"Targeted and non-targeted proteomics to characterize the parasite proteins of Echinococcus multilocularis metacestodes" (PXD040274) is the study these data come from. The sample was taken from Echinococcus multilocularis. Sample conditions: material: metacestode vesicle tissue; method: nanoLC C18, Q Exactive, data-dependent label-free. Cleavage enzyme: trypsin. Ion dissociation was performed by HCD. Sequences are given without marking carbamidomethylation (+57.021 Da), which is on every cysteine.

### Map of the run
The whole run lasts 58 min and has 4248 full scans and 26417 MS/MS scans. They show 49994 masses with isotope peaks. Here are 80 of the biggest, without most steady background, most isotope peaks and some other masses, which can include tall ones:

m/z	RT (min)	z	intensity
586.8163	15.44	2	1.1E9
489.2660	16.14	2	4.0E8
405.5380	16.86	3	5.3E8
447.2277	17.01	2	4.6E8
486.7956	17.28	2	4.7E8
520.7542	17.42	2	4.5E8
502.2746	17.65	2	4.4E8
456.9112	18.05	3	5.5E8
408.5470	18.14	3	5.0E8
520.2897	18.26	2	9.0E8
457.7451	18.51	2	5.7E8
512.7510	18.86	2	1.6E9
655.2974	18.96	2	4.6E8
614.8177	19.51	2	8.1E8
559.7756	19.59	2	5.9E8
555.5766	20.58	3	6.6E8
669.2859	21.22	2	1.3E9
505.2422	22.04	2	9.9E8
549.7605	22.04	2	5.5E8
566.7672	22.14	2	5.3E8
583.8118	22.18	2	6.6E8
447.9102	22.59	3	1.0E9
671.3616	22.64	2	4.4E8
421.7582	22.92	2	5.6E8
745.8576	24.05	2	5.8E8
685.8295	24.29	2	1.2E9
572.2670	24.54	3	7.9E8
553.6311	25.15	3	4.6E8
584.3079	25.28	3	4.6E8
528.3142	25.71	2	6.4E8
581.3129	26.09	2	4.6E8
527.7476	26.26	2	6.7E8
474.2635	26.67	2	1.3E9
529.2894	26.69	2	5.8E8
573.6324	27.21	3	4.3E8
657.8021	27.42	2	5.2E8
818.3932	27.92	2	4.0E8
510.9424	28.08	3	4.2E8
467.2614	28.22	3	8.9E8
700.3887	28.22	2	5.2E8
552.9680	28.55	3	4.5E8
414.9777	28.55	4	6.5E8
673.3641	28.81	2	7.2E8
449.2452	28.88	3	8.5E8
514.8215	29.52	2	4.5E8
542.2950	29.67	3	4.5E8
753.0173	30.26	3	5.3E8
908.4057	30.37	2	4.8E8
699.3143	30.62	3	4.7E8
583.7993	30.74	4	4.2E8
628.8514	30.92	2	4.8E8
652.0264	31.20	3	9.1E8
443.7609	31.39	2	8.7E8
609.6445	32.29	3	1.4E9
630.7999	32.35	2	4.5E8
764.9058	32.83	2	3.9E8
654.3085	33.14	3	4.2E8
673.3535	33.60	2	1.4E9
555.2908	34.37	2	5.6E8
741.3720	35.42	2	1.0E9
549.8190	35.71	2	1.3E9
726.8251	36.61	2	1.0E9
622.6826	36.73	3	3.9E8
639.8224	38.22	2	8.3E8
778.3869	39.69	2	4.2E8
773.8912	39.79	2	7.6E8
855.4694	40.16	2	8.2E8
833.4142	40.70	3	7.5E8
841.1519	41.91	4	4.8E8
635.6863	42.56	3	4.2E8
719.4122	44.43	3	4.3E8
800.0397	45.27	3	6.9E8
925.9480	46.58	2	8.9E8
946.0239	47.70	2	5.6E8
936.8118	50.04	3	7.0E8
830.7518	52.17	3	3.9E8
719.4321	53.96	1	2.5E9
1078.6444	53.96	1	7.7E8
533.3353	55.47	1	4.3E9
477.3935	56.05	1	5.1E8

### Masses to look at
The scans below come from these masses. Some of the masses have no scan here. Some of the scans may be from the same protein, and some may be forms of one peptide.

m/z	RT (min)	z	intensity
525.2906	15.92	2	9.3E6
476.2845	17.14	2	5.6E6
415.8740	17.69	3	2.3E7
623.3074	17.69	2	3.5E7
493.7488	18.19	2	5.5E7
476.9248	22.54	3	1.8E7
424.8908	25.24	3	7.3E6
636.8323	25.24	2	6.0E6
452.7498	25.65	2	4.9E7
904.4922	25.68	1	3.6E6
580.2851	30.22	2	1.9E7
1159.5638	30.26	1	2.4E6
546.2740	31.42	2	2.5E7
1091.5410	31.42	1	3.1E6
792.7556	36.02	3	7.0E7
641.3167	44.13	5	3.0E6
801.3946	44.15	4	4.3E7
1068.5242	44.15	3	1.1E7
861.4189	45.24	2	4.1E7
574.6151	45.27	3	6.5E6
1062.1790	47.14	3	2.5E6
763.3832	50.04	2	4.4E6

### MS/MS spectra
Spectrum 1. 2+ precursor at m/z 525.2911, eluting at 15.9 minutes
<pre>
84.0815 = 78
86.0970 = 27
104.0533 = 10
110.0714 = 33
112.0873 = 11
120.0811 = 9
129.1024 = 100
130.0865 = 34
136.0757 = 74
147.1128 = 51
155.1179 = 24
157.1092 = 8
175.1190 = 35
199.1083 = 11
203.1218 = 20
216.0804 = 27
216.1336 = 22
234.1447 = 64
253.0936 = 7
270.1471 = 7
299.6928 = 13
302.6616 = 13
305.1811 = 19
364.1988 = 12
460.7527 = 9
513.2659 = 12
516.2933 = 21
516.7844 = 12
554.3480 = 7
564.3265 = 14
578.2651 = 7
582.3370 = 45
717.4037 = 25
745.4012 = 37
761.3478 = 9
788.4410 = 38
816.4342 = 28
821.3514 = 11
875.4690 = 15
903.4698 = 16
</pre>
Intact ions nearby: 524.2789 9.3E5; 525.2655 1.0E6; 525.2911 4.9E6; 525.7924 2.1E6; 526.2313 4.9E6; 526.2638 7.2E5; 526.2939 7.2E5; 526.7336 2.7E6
Peak identities: 147.1128 (y1), 234.1447 (y2), 305.1811 (y3), 582.3370 (b6), 745.4012 (b7), 816.4342 (b8), 903.4698 (b9), 129.1024 (y1-H2O), 130.0865 (y1-NH3), 216.1336 (y2-H2O), 875.4690 (y9-H2O), 564.3265 (b6-H2O), 364.1988 (b7-H2O²⁺), 717.4037 (a7), 788.4410 (a8), 516.7844 (p-NH3²⁺), 199.1083 (int(PT)), 84.0815 (immonium K-NH3), 86.0970 (immonium L/I), 112.0873 (immonium R-NH3), 136.0757 (immonium Y)
Peptide matches:
  RGIGPTYASK, probability 0.90
Protein: Adenylosuccinate synthetase (EmuJ_001056900, A0A068YL28)

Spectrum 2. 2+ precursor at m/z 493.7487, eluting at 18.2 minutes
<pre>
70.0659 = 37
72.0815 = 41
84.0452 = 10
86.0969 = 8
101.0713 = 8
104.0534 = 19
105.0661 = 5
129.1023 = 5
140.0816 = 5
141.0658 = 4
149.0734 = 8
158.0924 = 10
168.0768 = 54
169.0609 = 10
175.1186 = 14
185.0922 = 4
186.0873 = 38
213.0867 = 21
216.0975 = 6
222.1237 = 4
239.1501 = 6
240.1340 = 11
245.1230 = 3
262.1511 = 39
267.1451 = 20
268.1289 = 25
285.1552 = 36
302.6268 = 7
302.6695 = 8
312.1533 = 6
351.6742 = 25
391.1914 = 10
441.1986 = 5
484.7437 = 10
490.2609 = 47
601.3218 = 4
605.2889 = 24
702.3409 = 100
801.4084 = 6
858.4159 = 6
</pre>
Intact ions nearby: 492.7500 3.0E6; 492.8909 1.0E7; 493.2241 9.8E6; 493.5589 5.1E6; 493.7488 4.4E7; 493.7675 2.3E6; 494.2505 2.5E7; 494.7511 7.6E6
Peak identities: 175.1186 (y1), 262.1511 (y2), 391.1914 (y3), 490.2609 (y4), 605.2889 (y5), 702.3409 (y6), 351.6742 (y6²⁺), 801.4084 (y7), 186.0873 (b2), 285.1552 (b3), 245.1230 (y2-NH3), 168.0768 (b2-H2O), 169.0609 (b2-NH3), 267.1451 (b3-H2O), 268.1289 (b3-NH3), 101.0713 (a1), 158.0924 (a2), 484.7437 (p-H2O²⁺), 185.0922 (int(PD-CO)), 213.0867 (int(PD)), 312.1533 (int(VPD)), 441.1986 (int(PDVE)), 70.0659 (immonium P), 72.0815 (immonium V), 84.0452 (immonium E-H2O)
Peptide matches:
  QGVPDVESR, probability 0.99
Protein: Adenylosuccinate synthetase (EmuJ_001056900, A0A068YL28)

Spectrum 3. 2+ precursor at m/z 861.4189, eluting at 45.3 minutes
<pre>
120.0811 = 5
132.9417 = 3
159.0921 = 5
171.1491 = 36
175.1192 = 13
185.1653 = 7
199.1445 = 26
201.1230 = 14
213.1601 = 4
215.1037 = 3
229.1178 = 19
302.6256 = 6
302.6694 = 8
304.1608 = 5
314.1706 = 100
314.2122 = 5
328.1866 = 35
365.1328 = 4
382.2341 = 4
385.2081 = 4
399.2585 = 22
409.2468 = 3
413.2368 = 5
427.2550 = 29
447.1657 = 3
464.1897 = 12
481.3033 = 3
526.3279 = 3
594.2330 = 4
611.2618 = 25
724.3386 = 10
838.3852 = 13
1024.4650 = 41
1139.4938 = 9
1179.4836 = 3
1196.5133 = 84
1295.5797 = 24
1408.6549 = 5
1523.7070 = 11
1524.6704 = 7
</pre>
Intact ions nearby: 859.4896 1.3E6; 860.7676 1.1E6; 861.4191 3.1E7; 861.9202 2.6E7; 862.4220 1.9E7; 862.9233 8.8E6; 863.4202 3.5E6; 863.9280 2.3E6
Peak identities: 175.1192 (y1), 304.1608 (y2), 464.1897 (y3), 611.2618 (y4), 724.3386 (y5), 838.3852 (y6), 1024.4650 (y7), 1139.4938 (y8), 1196.5133 (y9), 1295.5797 (y10), 1408.6549 (y11), 1523.7070 (y12), 199.1445 (b2), 314.1706 (b3), 427.2550 (b4), 526.3279 (b5), 447.1657 (y3-NH3), 594.2330 (y4-NH3), 1179.4836 (y9-NH3), 409.2468 (b4-H2O), 171.1491 (a2), 399.2585 (a4), 185.1653 (int(LV-CO)), 201.1230 (int(DL-CO)), 213.1601 (int(LV)), 215.1037 (int(VD)), 229.1178 (int(DL)), 328.1866 (int(VDL)), 385.2081 (int(DLVG)), 120.0811 (immonium F), 159.0921 (immonium W)
Peptide matches:
  VVDLVGDWNIFCER, probability 0.99
Protein: Adenylosuccinate synthetase (EmuJ_001056900, A0A068YL28)

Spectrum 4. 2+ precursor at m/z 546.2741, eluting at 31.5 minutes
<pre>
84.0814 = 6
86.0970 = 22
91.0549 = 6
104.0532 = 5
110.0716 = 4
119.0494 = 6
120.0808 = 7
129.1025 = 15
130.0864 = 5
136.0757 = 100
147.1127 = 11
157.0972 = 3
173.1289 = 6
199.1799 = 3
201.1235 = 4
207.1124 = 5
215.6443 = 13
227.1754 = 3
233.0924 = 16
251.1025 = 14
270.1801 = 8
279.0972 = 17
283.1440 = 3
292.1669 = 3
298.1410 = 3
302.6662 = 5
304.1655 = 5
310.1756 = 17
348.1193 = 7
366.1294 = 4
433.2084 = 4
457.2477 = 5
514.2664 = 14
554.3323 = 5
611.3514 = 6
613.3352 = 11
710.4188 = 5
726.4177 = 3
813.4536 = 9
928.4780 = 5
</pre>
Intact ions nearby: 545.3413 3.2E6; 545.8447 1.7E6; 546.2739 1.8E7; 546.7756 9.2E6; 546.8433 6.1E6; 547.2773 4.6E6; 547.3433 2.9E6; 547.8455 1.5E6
Peak identities: 147.1127 (y1), 310.1756 (y2), 457.2477 (y3), 514.2664 (y4), 613.3352 (y5), 726.4177 (y6), 813.4536 (y7), 928.4780 (y8), 279.0972 (b2), 366.1294 (b3), 129.1025 (y1-H2O), 130.0864 (y1-NH3), 292.1669 (y2-H2O), 348.1193 (b3-H2O), 251.1025 (a2), 173.1289 (int(SL-CO)), 201.1235 (int(SL)), 304.1655 (int(VGF)), 84.0814 (immonium K-NH3), 86.0970 (immonium L/I), 120.0808 (immonium F), 136.0757 (immonium Y)
Peptide matches:
  YDSLVGFYK, probability 0.99
Protein: Adenylosuccinate synthetase (EmuJ_001056900, A0A068YL28)
Probably mixed in: GVLLVGPPGVGK/2 at m/z 546.84, with 157.0972 (b2), 270.1801 (b3), 554.3323 (y6), 611.3514 (y7), 710.4188 (y8)

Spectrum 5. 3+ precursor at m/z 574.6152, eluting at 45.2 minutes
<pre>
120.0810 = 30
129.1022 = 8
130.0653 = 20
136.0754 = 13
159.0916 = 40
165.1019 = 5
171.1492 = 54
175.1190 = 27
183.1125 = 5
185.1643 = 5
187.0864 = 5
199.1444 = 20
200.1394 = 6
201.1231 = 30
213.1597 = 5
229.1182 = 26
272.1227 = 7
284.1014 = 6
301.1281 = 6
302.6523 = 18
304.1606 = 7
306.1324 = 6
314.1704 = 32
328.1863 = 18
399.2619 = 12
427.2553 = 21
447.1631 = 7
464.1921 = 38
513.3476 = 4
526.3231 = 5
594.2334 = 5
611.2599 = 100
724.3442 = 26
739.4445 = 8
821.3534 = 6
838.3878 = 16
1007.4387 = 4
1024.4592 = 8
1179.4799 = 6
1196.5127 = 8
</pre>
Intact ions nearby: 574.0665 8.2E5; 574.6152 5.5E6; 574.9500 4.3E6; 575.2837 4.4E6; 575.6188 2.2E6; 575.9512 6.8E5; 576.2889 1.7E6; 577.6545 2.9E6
Same neutral mass as scan 3, in a different charge state and at about the same time. Recurring here: that scan's y1, y2, y3, y4, y5, y6, y7 and y9.
Peak identities: 175.1190 (y1), 304.1606 (y2), 464.1921 (y3), 611.2599 (y4), 306.1324 (y4²⁺), 724.3442 (y5), 838.3878 (y6), 1024.4592 (y7), 1196.5127 (y9), 199.1444 (b2), 314.1704 (b3), 427.2553 (b4), 526.3231 (b5), 447.1631 (y3-NH3), 594.2334 (y4-NH3), 821.3534 (y6-NH3), 1007.4387 (y7-NH3), 1179.4799 (y9-NH3), 171.1492 (a2), 399.2619 (a4), 185.1643 (int(LV-CO)), 201.1231 (int(DL-CO)), 213.1597 (int(LV)), 229.1182 (int(DL)), 272.1227 (int(VGD)), 301.1281 (int(WN)), 328.1863 (int(VDL)), 120.0810 (immonium F), 159.0916 (immonium W)
Peptide matches:
  VVDLVGDWNIFCER, probability 0.99
Protein: Adenylosuccinate synthetase (EmuJ_001056900, A0A068YL28)

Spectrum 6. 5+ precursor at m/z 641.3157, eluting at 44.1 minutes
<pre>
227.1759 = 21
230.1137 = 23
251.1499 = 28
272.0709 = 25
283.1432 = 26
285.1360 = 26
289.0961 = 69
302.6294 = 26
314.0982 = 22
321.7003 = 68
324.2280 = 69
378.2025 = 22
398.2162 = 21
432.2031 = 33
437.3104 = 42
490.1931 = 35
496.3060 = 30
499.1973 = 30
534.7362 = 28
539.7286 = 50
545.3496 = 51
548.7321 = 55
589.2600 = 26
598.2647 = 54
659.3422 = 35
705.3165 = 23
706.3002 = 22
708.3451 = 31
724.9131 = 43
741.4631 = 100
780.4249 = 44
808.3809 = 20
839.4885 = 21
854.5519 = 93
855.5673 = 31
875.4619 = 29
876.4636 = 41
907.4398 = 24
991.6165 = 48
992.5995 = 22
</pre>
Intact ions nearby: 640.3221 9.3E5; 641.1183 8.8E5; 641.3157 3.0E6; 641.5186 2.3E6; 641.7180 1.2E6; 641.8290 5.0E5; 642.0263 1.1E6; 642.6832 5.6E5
Peak identities: 545.3496 (y5), 321.7003 (y6²⁺), 741.4631 (y7), 854.5519 (y8), 991.6165 (y9), 496.3060 (y9²⁺), 724.9131 (y12²⁺), 289.0961 (b2), 499.1973 (b10²⁺), 548.7321 (b11²⁺), 598.2647 (b12²⁺), 705.3165 (b14²⁺), 780.4249 (y13-NH3²⁺), 272.0709 (b2-NH3), 490.1931 (b10-H2O²⁺), 539.7286 (b11-H2O²⁺), 589.2600 (b12-H2O²⁺), 227.1759 (int(II)), 230.1137 (int(TQ)), 251.1499 (int(HL)), 285.1360 (int(FH)), 398.2162 (int(FHL)), 432.2031 (int(FFH))
Peptide matches:
  CQGGNNAGHTVVVDDTQYFFHLVPSGIIR via the M+1 peak, probability 0.85
  none of these, probability 0.15
Protein: Adenylosuccinate synthetase (EmuJ_001056900, A0A068YL28)

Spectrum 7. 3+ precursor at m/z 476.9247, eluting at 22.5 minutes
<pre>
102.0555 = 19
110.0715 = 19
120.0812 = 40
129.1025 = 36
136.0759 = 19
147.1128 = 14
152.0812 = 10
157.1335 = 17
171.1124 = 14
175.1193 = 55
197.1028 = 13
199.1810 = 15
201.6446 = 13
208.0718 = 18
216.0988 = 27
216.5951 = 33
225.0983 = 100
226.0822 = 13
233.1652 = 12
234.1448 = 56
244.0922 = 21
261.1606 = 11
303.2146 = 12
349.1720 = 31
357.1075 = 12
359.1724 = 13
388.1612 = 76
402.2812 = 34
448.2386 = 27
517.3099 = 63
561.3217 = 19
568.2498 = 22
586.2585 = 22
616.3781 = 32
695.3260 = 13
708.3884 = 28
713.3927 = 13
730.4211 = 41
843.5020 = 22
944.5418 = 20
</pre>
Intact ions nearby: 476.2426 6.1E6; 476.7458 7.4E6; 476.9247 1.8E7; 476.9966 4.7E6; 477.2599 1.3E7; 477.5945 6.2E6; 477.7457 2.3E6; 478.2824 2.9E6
Peak identities: 175.1193 (y1), 303.2146 (y2), 402.2812 (y3), 201.6446 (y3²⁺), 517.3099 (y4), 616.3781 (y5), 730.4211 (y6), 843.5020 (y7), 944.5418 (y8), 225.0983 (b2), 388.1612 (b3), 586.2585 (b5), 713.3927 (y6-NH3), 568.2498 (b5-H2O), 197.1028 (a2), 110.0715 (immonium H), 136.0759 (immonium Y)
Peptide matches:
  SHYPTLNVDVKR, probability 0.99
Protein: Adenylosuccinate synthetase (EmuJ_001056900, A0A068YL28)

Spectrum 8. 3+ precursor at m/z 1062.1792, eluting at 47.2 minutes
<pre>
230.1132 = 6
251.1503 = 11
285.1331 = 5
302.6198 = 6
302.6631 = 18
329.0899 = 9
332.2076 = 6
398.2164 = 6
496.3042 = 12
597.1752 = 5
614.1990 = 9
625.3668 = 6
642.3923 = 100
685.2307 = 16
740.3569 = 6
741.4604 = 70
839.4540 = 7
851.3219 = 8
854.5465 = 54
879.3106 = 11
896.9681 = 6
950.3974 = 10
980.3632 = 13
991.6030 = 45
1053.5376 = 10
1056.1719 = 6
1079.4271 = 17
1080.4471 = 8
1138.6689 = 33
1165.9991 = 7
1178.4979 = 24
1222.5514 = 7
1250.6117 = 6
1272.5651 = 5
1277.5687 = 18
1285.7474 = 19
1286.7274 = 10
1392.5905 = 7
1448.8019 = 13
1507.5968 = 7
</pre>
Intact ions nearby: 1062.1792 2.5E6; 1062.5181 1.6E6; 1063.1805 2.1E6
Peak identities: 642.3923 (y6), 741.4604 (y7), 854.5465 (y8), 991.6030 (y9), 496.3042 (y9²⁺), 1138.6689 (y10), 1285.7474 (y11), 1448.8019 (y12), 839.4540 (y14²⁺), 896.9681 (y15²⁺), 1053.5376 (y18²⁺), 329.0899 (b3), 614.1990 (b6), 685.2307 (b7), 879.3106 (b9), 980.3632 (b10), 1079.4271 (b11), 1178.4979 (b12), 1277.5687 (b13), 1392.5905 (b14), 950.3974 (b18²⁺), 1165.9991 (b21²⁺), 1222.5514 (b22²⁺), 625.3668 (y6-NH3), 597.1752 (b6-NH3), 851.3219 (a9), 1056.1719 (p-H2O³⁺), 230.1132 (int(TQ)), 251.1503 (int(HL)), 285.1331 (int(FH)), 398.2164 (int(FHL))
Peptide matches:
  CQ[-17.0265]GGNNAGHTVVVDDTQYFFHLVPSGIIR, probability 0.35
  CQGGN[-17.0265]NAGHTVVVDDTQYFFHLVPSGIIR, probability 0.20
  CQGGNN[-17.0265]AGHTVVVDDTQYFFHLVPSGIIR, probability 0.20
  none of these, probability 0.25
Localization is not certain.
Protein: Adenylosuccinate synthetase (EmuJ_001056900, A0A068YL28), if the peptide is right

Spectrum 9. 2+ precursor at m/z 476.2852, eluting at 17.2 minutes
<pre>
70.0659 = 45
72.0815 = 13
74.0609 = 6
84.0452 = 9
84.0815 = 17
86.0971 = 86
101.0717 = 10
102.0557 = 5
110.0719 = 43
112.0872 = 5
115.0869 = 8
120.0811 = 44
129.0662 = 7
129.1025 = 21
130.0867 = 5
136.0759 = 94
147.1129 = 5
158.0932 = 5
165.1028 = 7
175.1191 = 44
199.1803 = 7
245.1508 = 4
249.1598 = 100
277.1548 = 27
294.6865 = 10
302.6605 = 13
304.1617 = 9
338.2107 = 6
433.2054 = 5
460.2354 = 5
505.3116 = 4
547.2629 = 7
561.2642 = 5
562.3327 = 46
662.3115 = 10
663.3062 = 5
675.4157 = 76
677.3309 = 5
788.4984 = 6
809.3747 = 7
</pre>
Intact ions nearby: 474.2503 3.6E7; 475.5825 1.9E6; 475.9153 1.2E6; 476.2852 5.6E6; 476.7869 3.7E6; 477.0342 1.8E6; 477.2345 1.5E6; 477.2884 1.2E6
Peak identities: 175.1191 (y1), 505.3116 (y4), 562.3327 (y5), 675.4157 (y6), 338.2107 (y6²⁺), 788.4984 (y7), 277.1548 (b2), 158.0932 (y1-NH3), 249.1598 (a2), 74.0609 (immonium T), 84.0815 (immonium K-NH3), 86.0971 (immonium L/I), 112.0872 (immonium R-NH3), 136.0759 (immonium Y)
Peptide matches:
  YIIGTTKR, probability 0.99
Protein: Adenylosuccinate synthetase (EmuJ_001056900, A0A068YL28)

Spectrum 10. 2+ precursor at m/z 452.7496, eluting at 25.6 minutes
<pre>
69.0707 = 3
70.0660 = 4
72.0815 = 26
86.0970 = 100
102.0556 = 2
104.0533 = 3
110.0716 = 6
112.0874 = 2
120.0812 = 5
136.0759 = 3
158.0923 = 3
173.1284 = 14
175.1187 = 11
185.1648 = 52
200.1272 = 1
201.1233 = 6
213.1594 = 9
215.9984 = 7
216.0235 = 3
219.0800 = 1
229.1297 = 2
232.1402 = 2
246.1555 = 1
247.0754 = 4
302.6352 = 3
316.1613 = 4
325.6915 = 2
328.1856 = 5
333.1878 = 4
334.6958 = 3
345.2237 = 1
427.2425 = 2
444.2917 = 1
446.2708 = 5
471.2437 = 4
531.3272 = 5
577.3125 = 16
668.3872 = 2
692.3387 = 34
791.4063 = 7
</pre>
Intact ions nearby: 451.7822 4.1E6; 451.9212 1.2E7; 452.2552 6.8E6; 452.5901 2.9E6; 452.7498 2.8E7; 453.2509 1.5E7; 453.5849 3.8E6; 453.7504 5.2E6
Peak identities: 175.1187 (y1), 246.1555 (y2), 333.1878 (y3), 446.2708 (y4), 577.3125 (y5), 692.3387 (y6), 791.4063 (y7), 213.1594 (b2), 328.1856 (b3), 158.0923 (y1-NH3), 229.1297 (y2-NH3), 316.1613 (y3-NH3), 185.1648 (a2), 173.1284 (int(LS-CO)), 201.1233 (int(LS)), 219.0800 (int(DM-CO)), 247.0754 (int(DM)), 72.0815 (immonium V), 86.0970 (immonium L/I), 104.0533 (immonium M), 112.0874 (immonium R-NH3)
Peptide matches:
  IVDMLSAR, probability 0.99
Protein: Adenylosuccinate synthetase (EmuJ_001056900, A0A068YL28)

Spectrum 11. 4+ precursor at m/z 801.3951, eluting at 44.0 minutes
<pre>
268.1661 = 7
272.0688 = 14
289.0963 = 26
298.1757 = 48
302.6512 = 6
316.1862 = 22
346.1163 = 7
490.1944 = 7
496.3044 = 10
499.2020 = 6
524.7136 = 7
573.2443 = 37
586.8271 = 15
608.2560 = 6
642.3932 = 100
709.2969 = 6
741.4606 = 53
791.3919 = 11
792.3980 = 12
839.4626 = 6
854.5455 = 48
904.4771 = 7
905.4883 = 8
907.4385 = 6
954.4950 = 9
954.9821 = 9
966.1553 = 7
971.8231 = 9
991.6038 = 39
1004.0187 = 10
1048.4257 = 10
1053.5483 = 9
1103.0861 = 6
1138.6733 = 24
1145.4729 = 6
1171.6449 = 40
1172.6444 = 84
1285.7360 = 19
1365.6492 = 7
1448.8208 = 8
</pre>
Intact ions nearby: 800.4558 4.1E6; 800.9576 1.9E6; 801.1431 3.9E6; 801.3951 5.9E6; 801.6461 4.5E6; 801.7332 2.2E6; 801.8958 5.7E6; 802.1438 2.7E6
Peak identities: 642.3932 (y6), 741.4606 (y7), 854.5455 (y8), 991.6038 (y9), 496.3044 (y9²⁺), 1138.6733 (y10), 1285.7360 (y11), 1448.8208 (y12), 839.4626 (y14²⁺), 954.4950 (y16²⁺), 1004.0187 (y17²⁺), 1053.5483 (y18²⁺), 1103.0861 (y19²⁺), 971.8231 (y27³⁺), 289.0963 (b2), 346.1163 (b3), 499.2020 (b10²⁺), 272.0688 (b2-NH3), 490.1944 (b10-H2O²⁺)
Peptide matches:
  CQGGNNAGHTVVVDDTQYFFHLVPSGIIR via the M+1 peak, probability 0.98
Protein: Adenylosuccinate synthetase (EmuJ_001056900, A0A068YL28)

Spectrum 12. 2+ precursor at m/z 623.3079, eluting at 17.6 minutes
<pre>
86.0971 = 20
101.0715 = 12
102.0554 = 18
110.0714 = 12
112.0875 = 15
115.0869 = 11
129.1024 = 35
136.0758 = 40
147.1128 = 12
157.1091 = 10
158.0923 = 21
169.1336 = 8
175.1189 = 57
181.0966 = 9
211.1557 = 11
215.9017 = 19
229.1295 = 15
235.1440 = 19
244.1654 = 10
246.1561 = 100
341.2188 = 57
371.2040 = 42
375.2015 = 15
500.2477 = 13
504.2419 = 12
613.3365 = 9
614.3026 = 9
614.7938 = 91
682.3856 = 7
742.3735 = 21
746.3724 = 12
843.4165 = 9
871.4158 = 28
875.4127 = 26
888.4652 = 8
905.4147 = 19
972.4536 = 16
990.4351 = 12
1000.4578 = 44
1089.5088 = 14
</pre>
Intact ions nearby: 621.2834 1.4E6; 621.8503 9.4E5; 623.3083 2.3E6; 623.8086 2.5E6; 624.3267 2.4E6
Peak identities: 175.1189 (y1), 246.1561 (y2), 375.2015 (y3), 504.2419 (y4), 746.3724 (y6), 875.4127 (y7), 990.4351 (y8), 1089.5088 (y9), 371.2040 (b3), 500.2477 (b4), 613.3365 (b5), 742.3735 (b6), 871.4158 (b7), 1000.4578 (b8), 157.1091 (y1-H2O), 158.0923 (y1-NH3), 229.1295 (y2-NH3), 843.4165 (a7), 614.3026 (p-H2O²⁺), 614.7938 (p-NH3²⁺), 86.0971 (immonium L/I), 102.0554 (immonium E), 112.0875 (immonium R-NH3)
Peptide matches:
  RVDELEEEAR, probability 0.99
Protein: Adenylosuccinate synthetase (EmuJ_001056900, A0A068YL28)

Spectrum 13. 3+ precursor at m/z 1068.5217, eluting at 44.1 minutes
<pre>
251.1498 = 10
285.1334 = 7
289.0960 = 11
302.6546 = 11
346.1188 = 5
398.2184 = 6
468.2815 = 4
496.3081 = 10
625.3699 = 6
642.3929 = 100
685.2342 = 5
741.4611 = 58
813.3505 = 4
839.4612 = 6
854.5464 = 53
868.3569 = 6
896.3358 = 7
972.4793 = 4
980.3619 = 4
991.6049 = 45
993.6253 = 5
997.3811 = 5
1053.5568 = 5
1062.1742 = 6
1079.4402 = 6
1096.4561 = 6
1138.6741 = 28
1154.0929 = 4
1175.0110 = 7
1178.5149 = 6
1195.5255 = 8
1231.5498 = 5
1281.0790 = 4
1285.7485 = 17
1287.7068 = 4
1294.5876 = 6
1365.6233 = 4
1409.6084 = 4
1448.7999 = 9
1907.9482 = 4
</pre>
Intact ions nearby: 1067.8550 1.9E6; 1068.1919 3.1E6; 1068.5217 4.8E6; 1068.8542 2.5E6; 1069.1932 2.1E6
Peak identities: 642.3929 (y6), 741.4611 (y7), 854.5464 (y8), 991.6049 (y9), 496.3081 (y9²⁺), 1138.6741 (y10), 1285.7485 (y11), 1448.7999 (y12), 839.4612 (y14²⁺), 1907.9482 (y16), 1053.5568 (y18²⁺), 289.0960 (b2), 346.1188 (b3), 896.3358 (b9), 997.3811 (b10), 1096.4561 (b11), 1195.5255 (b12), 1294.5876 (b13), 1409.6084 (b14), 813.3505 (b16²⁺), 625.3699 (y6-NH3), 685.2342 (b7-NH3), 980.3619 (b10-NH3), 1079.4402 (b11-NH3), 1178.5149 (b12-NH3), 1062.1742 (p-NH3³⁺), 251.1498 (int(HL)), 285.1334 (int(FH)), 398.2184 (int(FHL)), 468.2815 (int(PSGII))
Peptide matches:
  CQGGNNAGHTVVVDDTQYFFHLVPSGIIR via the M+2 peak, probability 0.95
  CQGGNNAGHTVVVDDTQ[+0.9840]YFFHLVPSGIIR via the M+1 peak, probability 0.05
Either deamidation, or the instrument picked a heavier isotope.
Protein: Adenylosuccinate synthetase (EmuJ_001056900, A0A068YL28)

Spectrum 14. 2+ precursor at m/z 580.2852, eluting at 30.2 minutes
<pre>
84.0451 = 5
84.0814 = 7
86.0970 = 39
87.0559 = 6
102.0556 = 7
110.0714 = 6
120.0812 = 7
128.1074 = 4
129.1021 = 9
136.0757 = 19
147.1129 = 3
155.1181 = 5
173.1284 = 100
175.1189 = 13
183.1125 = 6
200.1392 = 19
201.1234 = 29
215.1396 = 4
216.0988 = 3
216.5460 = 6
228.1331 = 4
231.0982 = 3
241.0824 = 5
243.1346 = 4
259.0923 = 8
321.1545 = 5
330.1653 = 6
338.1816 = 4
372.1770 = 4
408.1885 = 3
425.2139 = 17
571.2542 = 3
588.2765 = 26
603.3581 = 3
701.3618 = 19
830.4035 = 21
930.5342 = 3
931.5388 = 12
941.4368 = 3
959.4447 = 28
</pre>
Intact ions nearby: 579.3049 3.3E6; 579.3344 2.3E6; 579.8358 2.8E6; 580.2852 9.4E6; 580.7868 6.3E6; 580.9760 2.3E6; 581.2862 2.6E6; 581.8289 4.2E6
Peak identities: 175.1189 (y1), 338.1816 (y2), 425.2139 (y3), 588.2765 (y4), 701.3618 (y5), 830.4035 (y6), 959.4447 (y7), 201.1234 (b2), 330.1653 (b3), 321.1545 (y2-NH3), 408.1885 (y3-NH3), 571.2542 (y4-NH3), 941.4368 (y7-H2O), 183.1125 (b2-H2O), 173.1284 (a2), 215.1396 (int(LE-CO)), 231.0982 (int(EE-CO)), 241.0824 (int(EE-H2O)), 243.1346 (int(LE)), 259.0923 (int(EE)), 372.1770 (int(LEE)), 84.0451 (immonium E-H2O), 86.0970 (immonium L/I), 102.0556 (immonium E), 136.0757 (immonium Y)
Peptide matches:
  SLEELYSYR, probability 0.99
Protein: Adenylosuccinate synthetase (EmuJ_001056900, A0A068YL28)

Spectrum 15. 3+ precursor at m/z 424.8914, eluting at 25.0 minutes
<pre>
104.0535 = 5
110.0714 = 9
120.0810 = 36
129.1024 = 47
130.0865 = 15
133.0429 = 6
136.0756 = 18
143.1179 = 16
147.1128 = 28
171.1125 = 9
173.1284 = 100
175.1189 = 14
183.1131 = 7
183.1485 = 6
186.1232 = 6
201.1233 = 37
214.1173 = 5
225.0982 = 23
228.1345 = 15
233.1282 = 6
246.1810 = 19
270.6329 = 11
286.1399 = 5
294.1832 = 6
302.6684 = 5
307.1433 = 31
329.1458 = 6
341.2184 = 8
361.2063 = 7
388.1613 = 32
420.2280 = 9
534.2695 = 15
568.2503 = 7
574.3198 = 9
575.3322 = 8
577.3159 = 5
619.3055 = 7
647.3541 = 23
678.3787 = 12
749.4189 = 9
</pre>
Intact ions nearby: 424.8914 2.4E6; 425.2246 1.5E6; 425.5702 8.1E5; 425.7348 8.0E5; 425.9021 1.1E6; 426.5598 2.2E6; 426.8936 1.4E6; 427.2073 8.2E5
Relative to scan 7, the neutral mass is about 156.10 Da lighter. Shared peaks include that scan's b2 and b3. Moved by the same mass: that scan's y2 to 147.1128 (y1 here), y3 to 246.1810 (y2 here), y4 to 361.2063 (y3 here), y6 to 574.3198 (y5 here).
Peak identities: 147.1128 (y1), 246.1810 (y2), 361.2063 (y3), 574.3198 (y5), 225.0982 (b2), 388.1613 (b3), 129.1024 (y1-H2O), 130.0865 (y1-NH3), 568.2503 (b5-H2O), 329.1458 (int(NVD)), 110.0714 (immonium H), 136.0756 (immonium Y)
Peptide matches:
  SHYPTLNVDVK, probability 0.99
Protein: Adenylosuccinate synthetase (EmuJ_001056900, A0A068YL28)

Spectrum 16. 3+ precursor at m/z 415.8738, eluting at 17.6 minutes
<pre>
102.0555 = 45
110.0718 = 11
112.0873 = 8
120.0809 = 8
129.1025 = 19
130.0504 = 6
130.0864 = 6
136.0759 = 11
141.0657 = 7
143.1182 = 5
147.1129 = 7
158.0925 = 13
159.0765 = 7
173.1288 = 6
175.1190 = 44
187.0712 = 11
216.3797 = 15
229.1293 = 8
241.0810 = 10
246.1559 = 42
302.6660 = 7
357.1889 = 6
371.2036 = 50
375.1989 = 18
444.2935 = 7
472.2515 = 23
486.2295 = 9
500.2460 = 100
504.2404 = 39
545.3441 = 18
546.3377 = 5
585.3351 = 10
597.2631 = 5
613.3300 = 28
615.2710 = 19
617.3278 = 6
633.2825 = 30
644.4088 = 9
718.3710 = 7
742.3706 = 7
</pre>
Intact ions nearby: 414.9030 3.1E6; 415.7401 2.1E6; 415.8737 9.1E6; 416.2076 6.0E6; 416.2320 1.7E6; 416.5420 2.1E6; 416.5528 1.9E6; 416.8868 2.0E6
Same neutral mass as scan 12, at another charge and at about the same time. The peaks in common include that scan's b3, b4, b5, b6, y1, y2, y3 and y4.
Peak identities: 175.1190 (y1), 246.1559 (y2), 375.1989 (y3), 504.2404 (y4), 633.2825 (y5), 371.2036 (b3), 500.2460 (b4), 613.3300 (b5), 742.3706 (b6), 158.0925 (y1-NH3), 229.1293 (y2-NH3), 357.1889 (y3-H2O), 486.2295 (y4-H2O), 615.2710 (y5-H2O), 120.0809 (b2-NH3²⁺), 472.2515 (a4), 585.3351 (a5), 102.0555 (immonium E), 112.0873 (immonium R-NH3)
Peptide matches:
  RVDELEEEAR, probability 0.99
Protein: Adenylosuccinate synthetase (EmuJ_001056900, A0A068YL28)

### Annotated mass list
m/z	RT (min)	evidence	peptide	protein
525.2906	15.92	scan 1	RGIGPTYASK	Adenylosuccinate synthetase (A0A068YL28)
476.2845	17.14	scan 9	YIIGTTKR	Adenylosuccinate synthetase (A0A068YL28)
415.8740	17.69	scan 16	RVDELEEEAR	Adenylosuccinate synthetase (A0A068YL28)
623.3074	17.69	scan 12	RVDELEEEAR	Adenylosuccinate synthetase (A0A068YL28)
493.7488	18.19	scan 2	QGVPDVESR	Adenylosuccinate synthetase (A0A068YL28)
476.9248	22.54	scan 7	SHYPTLNVDVKR	Adenylosuccinate synthetase (A0A068YL28)
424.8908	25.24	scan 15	SHYPTLNVDVK	Adenylosuccinate synthetase (A0A068YL28)
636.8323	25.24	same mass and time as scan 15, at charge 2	SHYPTLNVDVK	Adenylosuccinate synthetase (A0A068YL28)
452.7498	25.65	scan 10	IVDMLSAR	Adenylosuccinate synthetase (A0A068YL28)
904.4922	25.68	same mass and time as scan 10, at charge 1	IVDMLSAR	Adenylosuccinate synthetase (A0A068YL28)
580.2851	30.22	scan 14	SLEELYSYR	Adenylosuccinate synthetase (A0A068YL28)
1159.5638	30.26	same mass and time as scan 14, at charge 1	SLEELYSYR	Adenylosuccinate synthetase (A0A068YL28)
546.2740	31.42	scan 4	YDSLVGFYK	Adenylosuccinate synthetase (A0A068YL28)
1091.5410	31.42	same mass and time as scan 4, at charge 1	YDSLVGFYK	Adenylosuccinate synthetase (A0A068YL28)
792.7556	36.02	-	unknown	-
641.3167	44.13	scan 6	CQGGNNAGHTVVVDDTQYFFHLVPSGIIR via the M+1 peak	Adenylosuccinate synthetase (A0A068YL28)
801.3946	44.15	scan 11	CQGGNNAGHTVVVDDTQYFFHLVPSGIIR via the M+1 peak	Adenylosuccinate synthetase (A0A068YL28)
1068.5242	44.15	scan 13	CQGGNNAGHTVVVDDTQYFFHLVPSGIIR via the M+2 peak	Adenylosuccinate synthetase (A0A068YL28)
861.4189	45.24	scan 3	VVDLVGDWNIFCER	Adenylosuccinate synthetase (A0A068YL28)
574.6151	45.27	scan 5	VVDLVGDWNIFCER	Adenylosuccinate synthetase (A0A068YL28)
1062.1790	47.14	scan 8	CQ[-17.0265]GGNNAGHTVVVDDTQYFFHLVPSGIIR (only a guess)	Adenylosuccinate synthetase (A0A068YL28), if the peptide is right
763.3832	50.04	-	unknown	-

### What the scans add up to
- Scans 1, 2, 3, 4, 5, 6, 7, 9, 10, 11, 12, 13, 14, 15 and 16: 11 peptides of Adenylosuccinate synthetase (EmuJ_001056900, A0A068YL28). These scans cover residues 20-27, 34-62, 81-89, 105-114, 117-133 and 141-184 of its 443 residues. Scan 8 may belong here too.